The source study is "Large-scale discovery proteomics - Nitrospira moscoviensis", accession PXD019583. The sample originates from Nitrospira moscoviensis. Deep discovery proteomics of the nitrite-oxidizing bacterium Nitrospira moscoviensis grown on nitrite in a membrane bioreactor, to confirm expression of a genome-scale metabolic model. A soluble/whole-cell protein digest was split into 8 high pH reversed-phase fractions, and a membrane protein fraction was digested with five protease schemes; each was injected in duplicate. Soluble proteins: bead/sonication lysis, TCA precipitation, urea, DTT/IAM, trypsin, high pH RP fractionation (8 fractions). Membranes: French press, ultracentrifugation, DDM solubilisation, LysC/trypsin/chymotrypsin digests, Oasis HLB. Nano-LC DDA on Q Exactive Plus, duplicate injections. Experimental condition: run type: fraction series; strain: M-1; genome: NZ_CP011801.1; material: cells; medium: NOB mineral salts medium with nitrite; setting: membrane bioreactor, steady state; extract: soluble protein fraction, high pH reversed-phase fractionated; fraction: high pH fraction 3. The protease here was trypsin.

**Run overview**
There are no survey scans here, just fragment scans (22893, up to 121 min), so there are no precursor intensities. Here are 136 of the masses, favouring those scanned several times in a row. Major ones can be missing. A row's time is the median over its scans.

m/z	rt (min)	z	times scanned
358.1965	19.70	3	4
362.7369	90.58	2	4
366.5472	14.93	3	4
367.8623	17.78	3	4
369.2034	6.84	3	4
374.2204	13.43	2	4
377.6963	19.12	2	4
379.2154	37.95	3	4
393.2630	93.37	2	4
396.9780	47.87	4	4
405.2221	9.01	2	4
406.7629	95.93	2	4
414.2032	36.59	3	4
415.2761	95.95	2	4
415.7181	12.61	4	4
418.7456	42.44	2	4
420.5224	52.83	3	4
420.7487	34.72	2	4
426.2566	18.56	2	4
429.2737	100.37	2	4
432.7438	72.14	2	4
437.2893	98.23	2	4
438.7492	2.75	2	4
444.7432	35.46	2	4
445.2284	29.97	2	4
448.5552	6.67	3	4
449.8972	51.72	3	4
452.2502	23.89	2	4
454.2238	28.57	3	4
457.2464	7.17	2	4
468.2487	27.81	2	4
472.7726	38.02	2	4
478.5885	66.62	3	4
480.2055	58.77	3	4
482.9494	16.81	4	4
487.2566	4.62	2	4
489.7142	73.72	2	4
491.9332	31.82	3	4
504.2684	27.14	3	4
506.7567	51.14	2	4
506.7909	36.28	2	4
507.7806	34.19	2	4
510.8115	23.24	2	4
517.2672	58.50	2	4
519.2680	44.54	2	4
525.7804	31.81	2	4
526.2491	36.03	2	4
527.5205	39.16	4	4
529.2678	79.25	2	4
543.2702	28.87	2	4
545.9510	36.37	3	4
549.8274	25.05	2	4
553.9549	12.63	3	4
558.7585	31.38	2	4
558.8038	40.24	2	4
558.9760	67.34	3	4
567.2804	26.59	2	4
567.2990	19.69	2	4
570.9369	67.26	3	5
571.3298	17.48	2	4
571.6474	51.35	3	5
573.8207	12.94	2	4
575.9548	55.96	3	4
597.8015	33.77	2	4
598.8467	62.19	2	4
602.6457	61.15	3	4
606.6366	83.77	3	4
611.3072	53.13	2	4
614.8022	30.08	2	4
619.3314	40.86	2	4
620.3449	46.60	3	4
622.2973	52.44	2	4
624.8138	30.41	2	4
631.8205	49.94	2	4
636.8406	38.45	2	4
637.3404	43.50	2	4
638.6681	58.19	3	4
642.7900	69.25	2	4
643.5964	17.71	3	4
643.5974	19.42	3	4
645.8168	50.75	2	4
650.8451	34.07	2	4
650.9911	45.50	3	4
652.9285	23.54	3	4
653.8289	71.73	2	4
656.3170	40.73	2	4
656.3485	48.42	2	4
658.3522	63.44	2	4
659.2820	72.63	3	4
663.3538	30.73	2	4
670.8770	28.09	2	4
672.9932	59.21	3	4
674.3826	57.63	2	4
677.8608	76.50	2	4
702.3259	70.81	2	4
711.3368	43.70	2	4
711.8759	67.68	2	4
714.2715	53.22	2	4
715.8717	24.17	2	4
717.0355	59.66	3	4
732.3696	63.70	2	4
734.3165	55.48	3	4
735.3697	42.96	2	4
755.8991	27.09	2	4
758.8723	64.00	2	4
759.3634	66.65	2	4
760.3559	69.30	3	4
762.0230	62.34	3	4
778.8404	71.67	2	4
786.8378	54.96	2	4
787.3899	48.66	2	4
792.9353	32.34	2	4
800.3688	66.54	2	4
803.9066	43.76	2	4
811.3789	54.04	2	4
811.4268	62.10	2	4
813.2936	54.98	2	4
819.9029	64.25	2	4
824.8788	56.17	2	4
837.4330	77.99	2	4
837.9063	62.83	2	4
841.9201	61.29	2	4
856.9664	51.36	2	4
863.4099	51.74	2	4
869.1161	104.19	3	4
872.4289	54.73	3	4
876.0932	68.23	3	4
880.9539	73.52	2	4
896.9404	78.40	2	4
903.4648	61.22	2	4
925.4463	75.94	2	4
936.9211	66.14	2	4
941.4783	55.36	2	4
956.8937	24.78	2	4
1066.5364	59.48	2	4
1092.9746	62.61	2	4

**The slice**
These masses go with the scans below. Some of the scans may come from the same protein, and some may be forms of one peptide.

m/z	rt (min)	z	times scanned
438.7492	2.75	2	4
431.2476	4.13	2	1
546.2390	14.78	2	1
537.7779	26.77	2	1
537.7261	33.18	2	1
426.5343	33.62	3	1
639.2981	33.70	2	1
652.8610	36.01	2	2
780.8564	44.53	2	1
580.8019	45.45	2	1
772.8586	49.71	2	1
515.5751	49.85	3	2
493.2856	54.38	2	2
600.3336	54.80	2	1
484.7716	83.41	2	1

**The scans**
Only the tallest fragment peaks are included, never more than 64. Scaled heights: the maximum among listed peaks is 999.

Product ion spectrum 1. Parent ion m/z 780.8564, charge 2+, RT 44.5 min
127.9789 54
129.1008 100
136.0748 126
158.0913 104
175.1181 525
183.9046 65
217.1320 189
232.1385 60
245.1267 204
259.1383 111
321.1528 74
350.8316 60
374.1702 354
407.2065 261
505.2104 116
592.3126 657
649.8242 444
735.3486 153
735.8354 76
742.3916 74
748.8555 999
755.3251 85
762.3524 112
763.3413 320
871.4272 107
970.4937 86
Fragment ions: 175.1181 y1 +R, 742.3916 y6, 871.4272 y7 +E, 970.4937 y8 +V, 592.3126 y10 2+ +GR, 649.8242 y11 2+ +D, 158.0913 y1-NH3, 321.1528 y2-NH3, 755.3251 b7-CH4SO, 748.8555 precursor-CH4SO 2+, 136.0748 immonium Y
Potential peptides: {"M[Oxidation]DDGRVEVFTGYR": 0.99}
Protein: Glutamate dehydrogenase (gdhA, A0A0K2G876)

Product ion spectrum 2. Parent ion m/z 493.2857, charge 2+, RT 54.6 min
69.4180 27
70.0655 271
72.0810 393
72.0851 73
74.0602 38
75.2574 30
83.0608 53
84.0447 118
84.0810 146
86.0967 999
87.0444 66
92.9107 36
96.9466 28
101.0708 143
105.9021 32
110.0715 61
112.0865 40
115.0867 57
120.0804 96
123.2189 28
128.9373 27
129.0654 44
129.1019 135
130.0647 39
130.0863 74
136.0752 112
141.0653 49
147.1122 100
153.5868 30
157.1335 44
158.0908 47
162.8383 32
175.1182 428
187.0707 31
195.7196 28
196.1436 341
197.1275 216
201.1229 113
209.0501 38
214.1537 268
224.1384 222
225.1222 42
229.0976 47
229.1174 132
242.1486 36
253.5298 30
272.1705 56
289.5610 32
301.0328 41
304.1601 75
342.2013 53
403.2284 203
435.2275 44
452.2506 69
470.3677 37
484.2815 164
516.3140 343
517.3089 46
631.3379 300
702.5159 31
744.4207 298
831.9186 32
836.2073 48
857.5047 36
Fragment ions: 175.1182 y1 +R, 304.1601 y2 +E, 403.2284 y3 +V, 516.3140 y4 +I, 631.3379 y5 +D, 744.4207 y6 +L, 857.5047 y7 +L, 242.1486 b2 +QL, 158.0908 y1-NH3, 224.1384 b2-H2O, 225.1222 b2-NH3, 452.2506 b4-H2O, 101.0708 a1, 214.1537 a2, 484.2815 precursor-H2O 2+, 201.1229 internal-LD-CO, 229.1174 internal-LD, 342.2013 internal-LLD, 72.0810 immonium V, 84.0447 immonium E-H2O, 86.0967 immonium L/I, 112.0865 immonium R-NH3
Potential peptides: {"QLLDIVER": 0.99}
Protein: YcfA family protein (NITMOv2_3926, A0A0K2GHA0)

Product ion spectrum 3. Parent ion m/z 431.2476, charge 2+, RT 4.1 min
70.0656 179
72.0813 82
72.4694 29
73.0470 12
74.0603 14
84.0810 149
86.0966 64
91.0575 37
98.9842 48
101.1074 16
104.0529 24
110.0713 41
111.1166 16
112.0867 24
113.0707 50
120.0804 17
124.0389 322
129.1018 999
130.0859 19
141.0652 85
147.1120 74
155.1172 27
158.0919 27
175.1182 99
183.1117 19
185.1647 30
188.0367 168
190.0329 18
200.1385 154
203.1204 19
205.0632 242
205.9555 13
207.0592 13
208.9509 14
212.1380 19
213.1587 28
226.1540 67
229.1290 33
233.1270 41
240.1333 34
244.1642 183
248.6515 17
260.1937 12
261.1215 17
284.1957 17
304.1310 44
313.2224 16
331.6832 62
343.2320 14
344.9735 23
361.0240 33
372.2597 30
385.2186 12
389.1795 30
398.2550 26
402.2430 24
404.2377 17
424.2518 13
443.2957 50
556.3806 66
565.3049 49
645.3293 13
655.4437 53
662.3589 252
Fragment ions: 175.1182 y1 +R, 402.2430 y3 +QV, 565.3049 y4 +Y, 662.3589 y5 +P, 331.6832 y5 2+, 200.1385 b2 +AK, 158.0919 y1-NH3, 385.2186 y3-NH3, 645.3293 y5-NH3, 183.1117 b2-NH3, 389.1795 internal-PYQ, 70.0656 immonium P, 72.0813 immonium V, 84.0810 immonium K-NH3, 101.1074 immonium K, 112.0867 immonium R-NH3
Potential peptides: {"AKPYQVR": 0.95}
Protein: YcfA family protein (NITMOv2_3926, A0A0K2GHA0)
Likely interfering peptide: GM[Oxidation]VLAKPK (2+, m/z 430.26): 147.1120 y1, 205.0632 b2, 244.1642 y2, 304.1310 b3, 372.2597 y3, 443.2957 y4, 556.3806 y5, 655.4437 y6

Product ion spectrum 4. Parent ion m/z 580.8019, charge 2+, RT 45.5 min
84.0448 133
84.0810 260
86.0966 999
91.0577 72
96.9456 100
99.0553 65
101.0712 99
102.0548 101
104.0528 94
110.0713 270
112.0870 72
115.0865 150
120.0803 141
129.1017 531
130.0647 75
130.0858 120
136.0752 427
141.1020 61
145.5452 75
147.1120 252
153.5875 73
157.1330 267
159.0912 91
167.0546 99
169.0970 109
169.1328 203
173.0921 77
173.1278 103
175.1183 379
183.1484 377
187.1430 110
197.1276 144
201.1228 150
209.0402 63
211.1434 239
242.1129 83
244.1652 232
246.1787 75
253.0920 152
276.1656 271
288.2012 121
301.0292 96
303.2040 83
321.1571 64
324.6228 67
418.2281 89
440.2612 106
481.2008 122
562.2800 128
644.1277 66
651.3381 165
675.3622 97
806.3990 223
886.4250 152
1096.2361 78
Fragment ions: 147.1120 y1 +K, 246.1787 y2 +V, 303.2040 y3 +G, 418.2281 y4 +N[Deamidated], 562.2800 y6 +SG, 675.3622 y7 +L, 806.3990 y8 +M, 242.1129 b3 +GSP, 129.1017 y1-H2O, 130.0858 y1-NH3, 84.0810 immonium K-NH3, 86.0966 immonium L/I, 104.0528 immonium M
Potential peptides: {"GSPLMLSGN[Deamidated]GVK": 0.98}
Protein: Putative thiol peroxidase (Modular protein) (NITMOv2_1093, A0A0K2G9J1)

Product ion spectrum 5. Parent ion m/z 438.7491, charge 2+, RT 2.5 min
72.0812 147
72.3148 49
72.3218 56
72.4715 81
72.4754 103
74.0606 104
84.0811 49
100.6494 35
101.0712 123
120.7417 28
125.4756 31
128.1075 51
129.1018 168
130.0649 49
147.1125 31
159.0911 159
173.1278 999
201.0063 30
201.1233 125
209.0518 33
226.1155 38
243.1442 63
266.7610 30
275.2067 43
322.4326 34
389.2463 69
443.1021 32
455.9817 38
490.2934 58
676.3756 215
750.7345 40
Fragment ions: 147.1125 y1 +K, 275.2067 y2 +K, 389.2463 y3 +N, 490.2934 y4 +T, 676.3756 y5 +W, 201.1233 b2 +TV, 129.1018 y1-H2O, 74.0606 a1, 173.1278 a2, 243.1442 internal-NK, 72.0812 immonium V, 84.0811 immonium K-NH3, 159.0911 immonium W
Potential peptides: {"TVWTNKK": 0.99}
Protein: Putative Quinol-cytochrome c reductase, FeS subunit, modulated with PRC-barrel (Modular protein) (NITMOv2_0734, A0A0K2G8A8)

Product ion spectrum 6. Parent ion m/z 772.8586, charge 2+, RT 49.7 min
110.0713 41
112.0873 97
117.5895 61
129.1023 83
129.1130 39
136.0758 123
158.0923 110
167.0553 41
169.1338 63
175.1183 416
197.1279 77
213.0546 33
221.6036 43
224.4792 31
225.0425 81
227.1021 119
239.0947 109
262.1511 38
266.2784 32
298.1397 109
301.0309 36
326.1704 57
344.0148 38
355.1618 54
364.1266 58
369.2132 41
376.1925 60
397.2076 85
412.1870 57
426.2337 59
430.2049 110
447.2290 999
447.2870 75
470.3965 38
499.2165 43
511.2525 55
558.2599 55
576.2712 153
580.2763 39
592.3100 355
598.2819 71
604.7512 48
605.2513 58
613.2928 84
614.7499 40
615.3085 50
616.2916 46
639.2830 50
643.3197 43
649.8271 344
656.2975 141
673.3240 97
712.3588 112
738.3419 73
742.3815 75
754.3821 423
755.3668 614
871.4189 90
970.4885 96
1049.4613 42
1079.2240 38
Compared with scan 1, the neutral mass is about 16.00 Da lighter. The peaks in common include scan 1's y1, y6, y7, y8, y10 2+ and y11 2+.
Fragment ions: 175.1183 y1 +R, 643.3197 y5, 742.3815 y6 +V, 871.4189 y7 +E, 970.4885 y8 +V, 592.3100 y10 2+ +GR, 649.8271 y11 2+ +D, 1049.4613 b9, 158.0923 y1-NH3, 112.0873 immonium R-NH3, 129.1130 immonium R, 136.0758 immonium Y
Potential peptides: {"MDDGRVEVFTGYR": 0.99}
Protein: Glutamate dehydrogenase (gdhA, A0A0K2G876)

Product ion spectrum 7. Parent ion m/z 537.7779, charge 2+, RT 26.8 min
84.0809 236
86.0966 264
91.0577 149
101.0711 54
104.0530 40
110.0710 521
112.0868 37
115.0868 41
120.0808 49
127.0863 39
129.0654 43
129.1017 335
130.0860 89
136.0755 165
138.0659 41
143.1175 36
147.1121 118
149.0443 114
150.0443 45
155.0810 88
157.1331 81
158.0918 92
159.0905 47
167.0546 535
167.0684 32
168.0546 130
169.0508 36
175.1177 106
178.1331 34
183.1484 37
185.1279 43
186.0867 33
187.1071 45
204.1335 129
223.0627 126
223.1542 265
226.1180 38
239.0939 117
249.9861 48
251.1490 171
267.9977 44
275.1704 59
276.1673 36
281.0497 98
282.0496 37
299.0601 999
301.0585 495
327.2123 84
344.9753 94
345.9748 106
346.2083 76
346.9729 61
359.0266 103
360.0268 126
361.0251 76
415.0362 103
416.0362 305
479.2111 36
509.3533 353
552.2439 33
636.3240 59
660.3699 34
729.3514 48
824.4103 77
Fragment ions: 147.1121 y1 +K, 204.1335 y2 +G, 275.1704 y3 +A, 346.2083 y4 +A, 824.4103 y8, 251.1490 b2 +HL, 729.3514 b6, 129.1017 y1-H2O, 130.0860 y1-NH3, 187.1071 y2-NH3, 223.1542 a2, 479.2111 internal-SIYD, 84.0809 immonium K-NH3, 86.0966 immonium L/I, 110.0710 immonium H, 136.0755 immonium Y
Potential peptides: {"HLSIYDAAGK": 0.70}
Protein: Putative Quinol-cytochrome c reductase, FeS subunit, modulated with PRC-barrel (Modular protein) (NITMOv2_0734, A0A0K2G8A8), if the peptide is right

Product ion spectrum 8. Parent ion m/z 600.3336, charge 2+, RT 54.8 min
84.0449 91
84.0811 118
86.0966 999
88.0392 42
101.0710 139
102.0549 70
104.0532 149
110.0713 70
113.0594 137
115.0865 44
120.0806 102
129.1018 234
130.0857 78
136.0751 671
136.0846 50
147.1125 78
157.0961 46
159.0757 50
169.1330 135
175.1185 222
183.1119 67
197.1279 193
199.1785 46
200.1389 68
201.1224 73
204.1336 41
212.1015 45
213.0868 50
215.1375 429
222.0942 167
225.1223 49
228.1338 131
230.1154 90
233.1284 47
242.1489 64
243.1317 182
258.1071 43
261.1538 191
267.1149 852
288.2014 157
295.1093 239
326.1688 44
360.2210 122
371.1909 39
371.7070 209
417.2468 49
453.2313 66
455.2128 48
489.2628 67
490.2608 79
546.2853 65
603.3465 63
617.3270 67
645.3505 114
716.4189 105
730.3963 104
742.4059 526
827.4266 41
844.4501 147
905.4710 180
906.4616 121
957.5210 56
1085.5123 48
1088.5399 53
Fragment ions: 147.1125 y1 +K, 204.1336 y2 +G, 261.1538 y3 +G, 360.2210 y4 +V, 489.2628 y5 +E, 617.3270 y6 +Q, 730.3963 y7 +L, 844.4501 y8 +N, 957.5210 y9 +I, 243.1317 b2 +EL, 129.1018 y1-H2O, 130.0857 y1-NH3, 827.4266 y8-NH3, 225.1223 b2-H2O, 453.2313 b4-NH3, 102.0549 a1, 215.1375 a2, 371.1909 internal-LQE, 84.0449 immonium E-H2O, 84.0811 immonium K-NH3, 86.0966 immonium L/I, 101.0710 immonium Q
Potential peptides: {"ELINLQEVGGK": 0.99}
Protein: YcfA family protein (NITMOv2_3926, A0A0K2GHA0)
Likely interfering peptide: MYYPVEEIR (2+, m/z 600.29): 175.1185 y1, 288.2014 y2, 295.1093 b2, 546.2853 y4, 645.3505 y5, 742.4059 y6, 905.4710 y7

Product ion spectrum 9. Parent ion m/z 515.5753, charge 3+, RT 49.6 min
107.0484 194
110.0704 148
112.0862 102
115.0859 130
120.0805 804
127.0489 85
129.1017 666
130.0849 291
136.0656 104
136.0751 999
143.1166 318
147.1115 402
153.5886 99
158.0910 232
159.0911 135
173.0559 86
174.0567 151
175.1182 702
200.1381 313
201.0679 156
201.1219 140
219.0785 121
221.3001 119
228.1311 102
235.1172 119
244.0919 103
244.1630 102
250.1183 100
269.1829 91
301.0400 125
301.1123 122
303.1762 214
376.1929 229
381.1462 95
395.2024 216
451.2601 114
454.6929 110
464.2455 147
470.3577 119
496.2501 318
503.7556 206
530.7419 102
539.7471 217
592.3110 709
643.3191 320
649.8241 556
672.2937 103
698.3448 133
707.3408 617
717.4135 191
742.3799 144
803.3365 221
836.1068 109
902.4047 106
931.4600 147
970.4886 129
The same neutral mass as scan 6, in a different charge state and at about the same time. Recurring here: scan 6's y1, y5, y6, y8, y10 2+ and y11 2+.
Fragment ions: 175.1182 y1 +R, 395.2024 y3 +GY, 496.2501 y4 +T, 643.3191 y5 +F, 742.3799 y6 +V, 970.4886 y8 +VE, 592.3110 y10 2+ +GR, 649.8241 y11 2+ +D, 707.3408 y12 2+ +D, 803.3365 b7, 902.4047 b8 +V, 158.0910 y1-NH3, 698.3448 y12-H2O 2+, 219.0785 a2, 173.0559 internal-DG, 112.0862 immonium R-NH3, 120.0805 immonium F, 136.0751 immonium Y
Potential peptides: {"MDDGRVEVFTGYR": 0.99}
Protein: Glutamate dehydrogenase (gdhA, A0A0K2G876)

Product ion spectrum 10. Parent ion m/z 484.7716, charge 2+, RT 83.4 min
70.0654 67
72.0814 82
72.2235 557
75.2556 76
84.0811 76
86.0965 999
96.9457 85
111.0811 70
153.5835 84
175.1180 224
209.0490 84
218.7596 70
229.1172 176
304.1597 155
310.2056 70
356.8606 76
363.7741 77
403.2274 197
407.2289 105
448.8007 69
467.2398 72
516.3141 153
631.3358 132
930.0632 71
Relative to scan 2, this peptide measures about 17.03 Da lighter. The peaks in common include scan 2's y1, y2, y3, y4 and y5.
Fragment ions: 175.1180 y1 +R, 304.1597 y2 +E, 403.2274 y3 +V, 516.3141 y4 +I, 631.3358 y5 +D, 229.1172 internal-LD, 72.0814 immonium V, 86.0965 immonium L/I
Potential peptides: {"[Gln->pyro-Glu]-QLLDIVER": 0.99}
Protein: YcfA family protein (NITMOv2_3926, A0A0K2GHA0)

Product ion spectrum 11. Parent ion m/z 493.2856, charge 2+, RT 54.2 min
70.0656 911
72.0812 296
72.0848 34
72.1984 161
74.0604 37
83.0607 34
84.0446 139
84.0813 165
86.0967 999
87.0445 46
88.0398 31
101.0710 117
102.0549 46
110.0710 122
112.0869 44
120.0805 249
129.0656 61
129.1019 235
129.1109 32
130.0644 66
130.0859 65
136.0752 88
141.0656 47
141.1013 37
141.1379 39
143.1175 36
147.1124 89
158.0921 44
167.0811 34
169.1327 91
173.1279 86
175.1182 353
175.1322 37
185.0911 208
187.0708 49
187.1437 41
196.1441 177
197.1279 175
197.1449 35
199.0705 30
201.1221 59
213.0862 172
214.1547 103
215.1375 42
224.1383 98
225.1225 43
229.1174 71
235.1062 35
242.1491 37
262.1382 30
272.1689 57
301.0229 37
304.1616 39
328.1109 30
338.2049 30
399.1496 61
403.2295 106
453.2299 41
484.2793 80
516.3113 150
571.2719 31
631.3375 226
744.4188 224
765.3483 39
The same precursor as scan 2 and at about the same time. The peaks in common include that scan's b2, y1, y2, y3, y4, y5 and y6.
Fragment ions: 175.1182 y1 +R, 304.1616 y2 +E, 403.2295 y3 +V, 516.3113 y4 +I, 631.3375 y5 +D, 744.4188 y6 +L, 242.1491 b2 +QL, 158.0921 y1-NH3, 224.1383 b2-H2O, 225.1225 b2-NH3, 338.2049 b3-NH3, 453.2299 b4-NH3, 101.0710 a1, 214.1547 a2, 484.2793 precursor-H2O 2+, 201.1221 internal-LD-CO, 229.1174 internal-LD, 72.0812 immonium V, 84.0446 immonium E-H2O, 86.0967 immonium L/I, 88.0398 immonium D, 102.0549 immonium E, 112.0869 immonium R-NH3
Potential peptides: {"QLLDIVER": 0.99}
Protein: YcfA family protein (NITMOv2_3926, A0A0K2GHA0)

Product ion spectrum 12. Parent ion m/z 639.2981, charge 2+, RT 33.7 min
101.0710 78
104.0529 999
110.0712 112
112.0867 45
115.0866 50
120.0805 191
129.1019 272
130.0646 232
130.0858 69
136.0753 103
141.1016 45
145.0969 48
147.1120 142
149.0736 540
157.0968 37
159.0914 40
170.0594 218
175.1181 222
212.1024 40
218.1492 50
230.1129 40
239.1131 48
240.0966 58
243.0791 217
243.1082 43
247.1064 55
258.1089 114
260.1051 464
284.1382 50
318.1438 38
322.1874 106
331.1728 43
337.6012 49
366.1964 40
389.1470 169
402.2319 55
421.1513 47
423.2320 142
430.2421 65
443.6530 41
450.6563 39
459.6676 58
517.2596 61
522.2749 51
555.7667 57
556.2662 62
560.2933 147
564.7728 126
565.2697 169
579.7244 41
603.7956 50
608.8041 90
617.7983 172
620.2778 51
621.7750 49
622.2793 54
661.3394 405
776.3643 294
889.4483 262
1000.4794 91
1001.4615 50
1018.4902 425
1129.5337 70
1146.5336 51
Fragment ions: 175.1181 y1 +R, 322.1874 y2 +F, 423.2320 y3 +T, 560.2933 y4 +H, 661.3394 y5 +T, 331.1728 y5 2+, 776.3643 y6 +D, 889.4483 y7 +L, 1018.4902 y8 +E, 260.1051 b2 +MQ, 389.1470 b3 +E, 1000.4794 y8-H2O, 1001.4615 y8-NH3, 564.7728 y9-H2O 2+, 565.2697 y9-NH3 2+, 243.0791 b2-NH3, 230.1129 internal-QE-CO, 239.1131 internal-TH, 240.0966 internal-QE-H2O, 258.1089 internal-QE, 101.0710 immonium Q, 104.0529 immonium M, 110.0712 immonium H, 112.0867 immonium R-NH3, 120.0805 immonium F
Potential peptides: {"MQELDTHTFR": 0.99}
Protein: Glutamate dehydrogenase (gdhA, A0A0K2G876)

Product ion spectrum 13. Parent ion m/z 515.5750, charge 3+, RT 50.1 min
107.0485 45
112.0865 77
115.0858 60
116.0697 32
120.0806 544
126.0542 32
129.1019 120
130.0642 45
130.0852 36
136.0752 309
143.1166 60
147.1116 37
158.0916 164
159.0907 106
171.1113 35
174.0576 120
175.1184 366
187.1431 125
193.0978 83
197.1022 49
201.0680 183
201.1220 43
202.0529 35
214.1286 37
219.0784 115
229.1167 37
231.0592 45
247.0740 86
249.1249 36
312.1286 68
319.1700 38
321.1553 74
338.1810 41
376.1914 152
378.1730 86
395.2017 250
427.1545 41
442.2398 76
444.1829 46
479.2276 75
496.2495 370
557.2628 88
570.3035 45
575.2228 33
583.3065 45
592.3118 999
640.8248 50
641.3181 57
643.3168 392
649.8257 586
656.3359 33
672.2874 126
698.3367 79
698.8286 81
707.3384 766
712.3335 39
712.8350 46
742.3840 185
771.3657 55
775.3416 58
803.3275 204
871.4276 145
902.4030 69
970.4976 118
Same neutral mass as scan 6, at another charge and at about the same time. The peaks in common include scan 6's y1, y5, y6, y7, y8, y10 2+ and y11 2+.
Fragment ions: 175.1184 y1 +R, 338.1810 y2 +Y, 395.2017 y3 +G, 496.2495 y4 +T, 643.3168 y5 +F, 742.3840 y6 +V, 871.4276 y7 +E, 970.4976 y8 +V, 592.3118 y10 2+ +GR, 649.8257 y11 2+ +D, 707.3384 y12 2+ +D, 247.0740 b2 +MD, 575.2228 b5 +DGR, 803.3275 b7 +VE, 902.4030 b8 +V, 158.0916 y1-NH3, 321.1553 y2-NH3, 378.1730 y3-NH3, 479.2276 y4-NH3, 583.3065 y10-H2O 2+, 640.8248 y11-H2O 2+, 641.3181 y11-NH3 2+, 698.3367 y12-H2O 2+, 698.8286 y12-NH3 2+, 219.0784 a2, 775.3416 a7, 201.1220 internal-VE-CO, 214.1286 internal-GR, 229.1167 internal-VE, 231.0592 internal-DD, 249.1249 internal-FT, 442.2398 internal-GRVE, 444.1829 internal-DDGR, 112.0865 immonium R-NH3, 120.0806 immonium F, 136.0752 immonium Y
Potential peptides: {"MDDGRVEVFTGYR": 0.99}
Protein: Glutamate dehydrogenase (gdhA, A0A0K2G876)

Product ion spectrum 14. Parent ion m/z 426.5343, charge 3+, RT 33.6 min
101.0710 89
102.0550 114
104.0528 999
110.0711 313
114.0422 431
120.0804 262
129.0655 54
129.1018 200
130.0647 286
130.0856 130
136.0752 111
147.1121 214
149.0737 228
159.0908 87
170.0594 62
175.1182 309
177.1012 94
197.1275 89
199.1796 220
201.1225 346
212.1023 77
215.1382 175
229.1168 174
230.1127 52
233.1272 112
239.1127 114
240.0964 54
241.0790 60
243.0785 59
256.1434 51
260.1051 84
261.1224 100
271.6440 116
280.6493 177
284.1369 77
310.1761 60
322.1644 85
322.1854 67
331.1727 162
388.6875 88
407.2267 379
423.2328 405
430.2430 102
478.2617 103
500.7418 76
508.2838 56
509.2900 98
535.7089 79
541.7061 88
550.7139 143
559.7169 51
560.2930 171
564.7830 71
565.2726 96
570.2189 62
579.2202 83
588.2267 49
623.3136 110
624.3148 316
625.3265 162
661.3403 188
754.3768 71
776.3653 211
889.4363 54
Same neutral mass as scan 12, at another charge and at about the same time. The peaks in common include that scan's b2, y1, y2, y3, y4, y5, y5 2+ and y6.
Fragment ions: 175.1182 y1 +R, 322.1854 y2 +F, 423.2328 y3 +T, 560.2930 y4 +H, 280.6493 y4 2+, 661.3403 y5 +T, 331.1727 y5 2+, 776.3653 y6 +D, 388.6875 y6 2+, 260.1051 b2 +MQ, 271.6440 y4-H2O 2+, 322.1644 y5-H2O 2+, 500.7418 y8-H2O 2+, 243.0785 b2-NH3, 201.1225 internal-LD-CO, 229.1168 internal-LD, 239.1127 internal-TH, 101.0710 immonium Q, 102.0550 immonium E, 104.0528 immonium M, 110.0711 immonium H, 120.0804 immonium F
Potential peptides: {"MQELDTHTFR": 0.99}
Protein: Glutamate dehydrogenase (gdhA, A0A0K2G876)

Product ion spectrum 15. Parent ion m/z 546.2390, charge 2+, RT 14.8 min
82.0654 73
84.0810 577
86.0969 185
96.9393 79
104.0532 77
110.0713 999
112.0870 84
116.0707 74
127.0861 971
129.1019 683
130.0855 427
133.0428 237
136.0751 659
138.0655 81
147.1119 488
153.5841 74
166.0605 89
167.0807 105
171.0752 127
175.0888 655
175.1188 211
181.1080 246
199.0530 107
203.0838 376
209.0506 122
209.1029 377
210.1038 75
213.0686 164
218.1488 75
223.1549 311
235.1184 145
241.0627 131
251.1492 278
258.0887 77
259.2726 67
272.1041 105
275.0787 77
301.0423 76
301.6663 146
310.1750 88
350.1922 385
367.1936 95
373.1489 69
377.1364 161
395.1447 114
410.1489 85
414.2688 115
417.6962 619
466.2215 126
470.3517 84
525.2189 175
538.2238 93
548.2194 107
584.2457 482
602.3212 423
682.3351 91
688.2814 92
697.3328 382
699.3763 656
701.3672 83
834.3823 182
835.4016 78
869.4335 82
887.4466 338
Fragment ions: 147.1119 y1 +K, 310.1750 y2 +Y, 367.1936 y3 +G, 584.2457 y5 +GC[Carbamidomethyl], 697.3328 y6 +L, 834.3823 y7 +H, 417.6962 y7 2+, 466.2215 y8 2+ +P, 258.0887 b2 +C[Carbamidomethyl]P, 395.1447 b3 +H, 129.1019 y1-H2O, 130.0855 y1-NH3, 377.1364 b3-H2O, 133.0428 a1, 275.0787 internal-GC[Carbamidomethyl]G, 84.0810 immonium K-NH3, 86.0969 immonium L/I, 110.0713 immonium H, 136.0751 immonium Y
Potential peptides: {"C[Carbamidomethyl]PHLGC[Carbamidomethyl]GYK": 0.99}
Protein: Putative Quinol-cytochrome c reductase, FeS subunit, modulated with PRC-barrel (Modular protein) (NITMOv2_0734, A0A0K2G8A8)

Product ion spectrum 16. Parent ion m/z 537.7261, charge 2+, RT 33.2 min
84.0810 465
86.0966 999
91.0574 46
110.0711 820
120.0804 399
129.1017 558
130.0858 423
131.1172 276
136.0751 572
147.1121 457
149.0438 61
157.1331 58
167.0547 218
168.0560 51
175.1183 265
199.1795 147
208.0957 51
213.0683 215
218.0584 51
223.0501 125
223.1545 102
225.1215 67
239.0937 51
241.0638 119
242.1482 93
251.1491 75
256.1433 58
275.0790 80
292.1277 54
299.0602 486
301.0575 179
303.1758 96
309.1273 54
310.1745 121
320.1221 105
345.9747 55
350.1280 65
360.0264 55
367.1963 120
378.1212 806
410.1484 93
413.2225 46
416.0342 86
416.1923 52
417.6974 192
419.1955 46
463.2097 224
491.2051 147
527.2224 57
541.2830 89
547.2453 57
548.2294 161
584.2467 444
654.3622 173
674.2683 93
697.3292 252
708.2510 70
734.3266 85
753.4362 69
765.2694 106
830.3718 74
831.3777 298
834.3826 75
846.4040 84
Relative to scan 15, this peptide measures about 17.03 Da lighter. Recurring here: that scan's y1, y2, y3, y5, y6, y7 and y7 2+. Moved by the same mass: scan 15's b2 to 241.0638, b3 to 378.1212.
Fragment ions: 147.1121 y1 +K, 310.1745 y2 +Y, 367.1963 y3 +G, 527.2224 y4 +C[Carbamidomethyl], 584.2467 y5 +G, 697.3292 y6 +L, 834.3826 y7 +H, 417.6974 y7 2+, 241.0638 b2 +C[Pyro-carbamidomethyl]P, 378.1212 b3 +H, 491.2051 b4 +L, 548.2294 b5 +G, 708.2510 b6 +C[Carbamidomethyl], 765.2694 b7 +G, 129.1017 y1-H2O, 130.0858 y1-NH3, 223.0501 b2-H2O, 213.0683 a2, 350.1280 a3, 463.2097 a4, 218.0584 internal-GC[Carbamidomethyl], 223.1545 internal-HL-CO, 251.1491 internal-HL, 275.0790 internal-GC[Carbamidomethyl]G, 84.0810 immonium K-NH3, 86.0966 immonium L/I, 110.0711 immonium H, 136.0751 immonium Y
Potential peptides: {"C[Pyro-carbamidomethyl]PHLGC[Carbamidomethyl]GYK": 0.75}
Protein: Putative Quinol-cytochrome c reductase, FeS subunit, modulated with PRC-barrel (Modular protein) (NITMOv2_0734, A0A0K2G8A8), if the peptide is right

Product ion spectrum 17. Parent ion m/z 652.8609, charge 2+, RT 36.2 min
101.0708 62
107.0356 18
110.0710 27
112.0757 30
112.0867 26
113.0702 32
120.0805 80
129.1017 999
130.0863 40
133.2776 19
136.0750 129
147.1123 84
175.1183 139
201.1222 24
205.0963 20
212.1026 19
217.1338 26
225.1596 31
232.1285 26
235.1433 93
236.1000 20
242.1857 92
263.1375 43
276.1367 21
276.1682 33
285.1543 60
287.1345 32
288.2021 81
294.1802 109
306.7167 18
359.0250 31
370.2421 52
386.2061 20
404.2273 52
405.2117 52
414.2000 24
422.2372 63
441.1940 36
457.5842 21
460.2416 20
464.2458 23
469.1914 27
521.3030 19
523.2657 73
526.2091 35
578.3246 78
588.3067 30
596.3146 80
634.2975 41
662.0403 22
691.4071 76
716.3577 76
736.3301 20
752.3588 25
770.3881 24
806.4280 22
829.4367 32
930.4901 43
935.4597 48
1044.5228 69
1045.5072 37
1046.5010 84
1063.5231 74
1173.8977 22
Fragment ions: 147.1123 y1 +K, 294.1802 y2 +F, 422.2372 y3 +Q, 521.3030 y4 +V, 578.3246 y5 +G, 691.4071 y6 +I, 806.4280 y7 +D, 935.4597 y8 +E, 1063.5231 y9 +Q, 596.3146 y10 2+ +K, 242.1857 b2 +IK, 370.2421 b3 +Q, 129.1017 y1-H2O, 130.0863 y1-NH3, 276.1682 y2-H2O, 404.2273 y3-H2O, 405.2117 y3-NH3, 1045.5072 y9-H2O, 1046.5010 y9-NH3, 523.2657 y9-H2O 2+, 225.1596 b2-NH3, 285.1543 internal-GVQ, 101.0708 immonium Q, 120.0805 immonium F
Potential peptides: {"IKQEDIGVQFK": 0.99}
Protein: Putative Quinol-cytochrome c reductase, FeS subunit, modulated with PRC-barrel (Modular protein) (NITMOv2_0734, A0A0K2G8A8)

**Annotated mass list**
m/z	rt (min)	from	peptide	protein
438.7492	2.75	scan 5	TVWTNKK	Putative Quinol-cytochrome c reductase, FeS subunit, modulated with PRC-barrel (Modular protein) (A0A0K2G8A8)
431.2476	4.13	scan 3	AKPYQVR	YcfA family protein (A0A0K2GHA0)
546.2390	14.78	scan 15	C[Carbamidomethyl]PHLGC[Carbamidomethyl]GYK	Putative Quinol-cytochrome c reductase, FeS subunit, modulated with PRC-barrel (Modular protein) (A0A0K2G8A8)
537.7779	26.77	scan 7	HLSIYDAAGK (uncertain)	Putative Quinol-cytochrome c reductase, FeS subunit, modulated with PRC-barrel (Modular protein) (A0A0K2G8A8), if the peptide is right
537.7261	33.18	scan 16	C[Pyro-carbamidomethyl]PHLGC[Carbamidomethyl]GYK (uncertain)	Putative Quinol-cytochrome c reductase, FeS subunit, modulated with PRC-barrel (Modular protein) (A0A0K2G8A8), if the peptide is right
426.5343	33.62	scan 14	MQELDTHTFR	gdhA
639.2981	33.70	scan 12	MQELDTHTFR	gdhA
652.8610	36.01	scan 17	IKQEDIGVQFK	Putative Quinol-cytochrome c reductase, FeS subunit, modulated with PRC-barrel (Modular protein) (A0A0K2G8A8)
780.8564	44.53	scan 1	M[Oxidation]DDGRVEVFTGYR	gdhA
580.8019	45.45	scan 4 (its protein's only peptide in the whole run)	GSPLMLSGN[Deamidated]GVK	Putative thiol peroxidase (Modular protein) (A0A0K2G9J1) (rests on one peptide)
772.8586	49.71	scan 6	MDDGRVEVFTGYR	gdhA
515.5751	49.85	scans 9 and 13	MDDGRVEVFTGYR	gdhA
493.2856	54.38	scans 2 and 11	QLLDIVER	YcfA family protein (A0A0K2GHA0)
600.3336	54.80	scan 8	ELINLQEVGGK	YcfA family protein (A0A0K2GHA0)
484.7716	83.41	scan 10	[Gln->pyro-Glu]-QLLDIVER	YcfA family protein (A0A0K2GHA0)

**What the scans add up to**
- Scans 1, 6, 9, 12, 13 and 14: 2 peptides of Glutamate dehydrogenase (gdhA, A0A0K2G876). These scans cover residues 1-10 and 48-60 of its 418 residues.
- Scans 2, 3, 8, 10 and 11: 3 peptides of YcfA family protein (NITMOv2_3926, A0A0K2GHA0). These scans cover residues 50-75 of its 86 residues.
- Scans 5, 15 and 17: 3 peptides of Putative Quinol-cytochrome c reductase, FeS subunit, modulated with PRC-barrel (Modular protein) (NITMOv2_0734, A0A0K2G8A8). These scans cover residues 164-174, 221-227 and 238-246 of its 312 residues. Scans 7 and 16 may belong here too.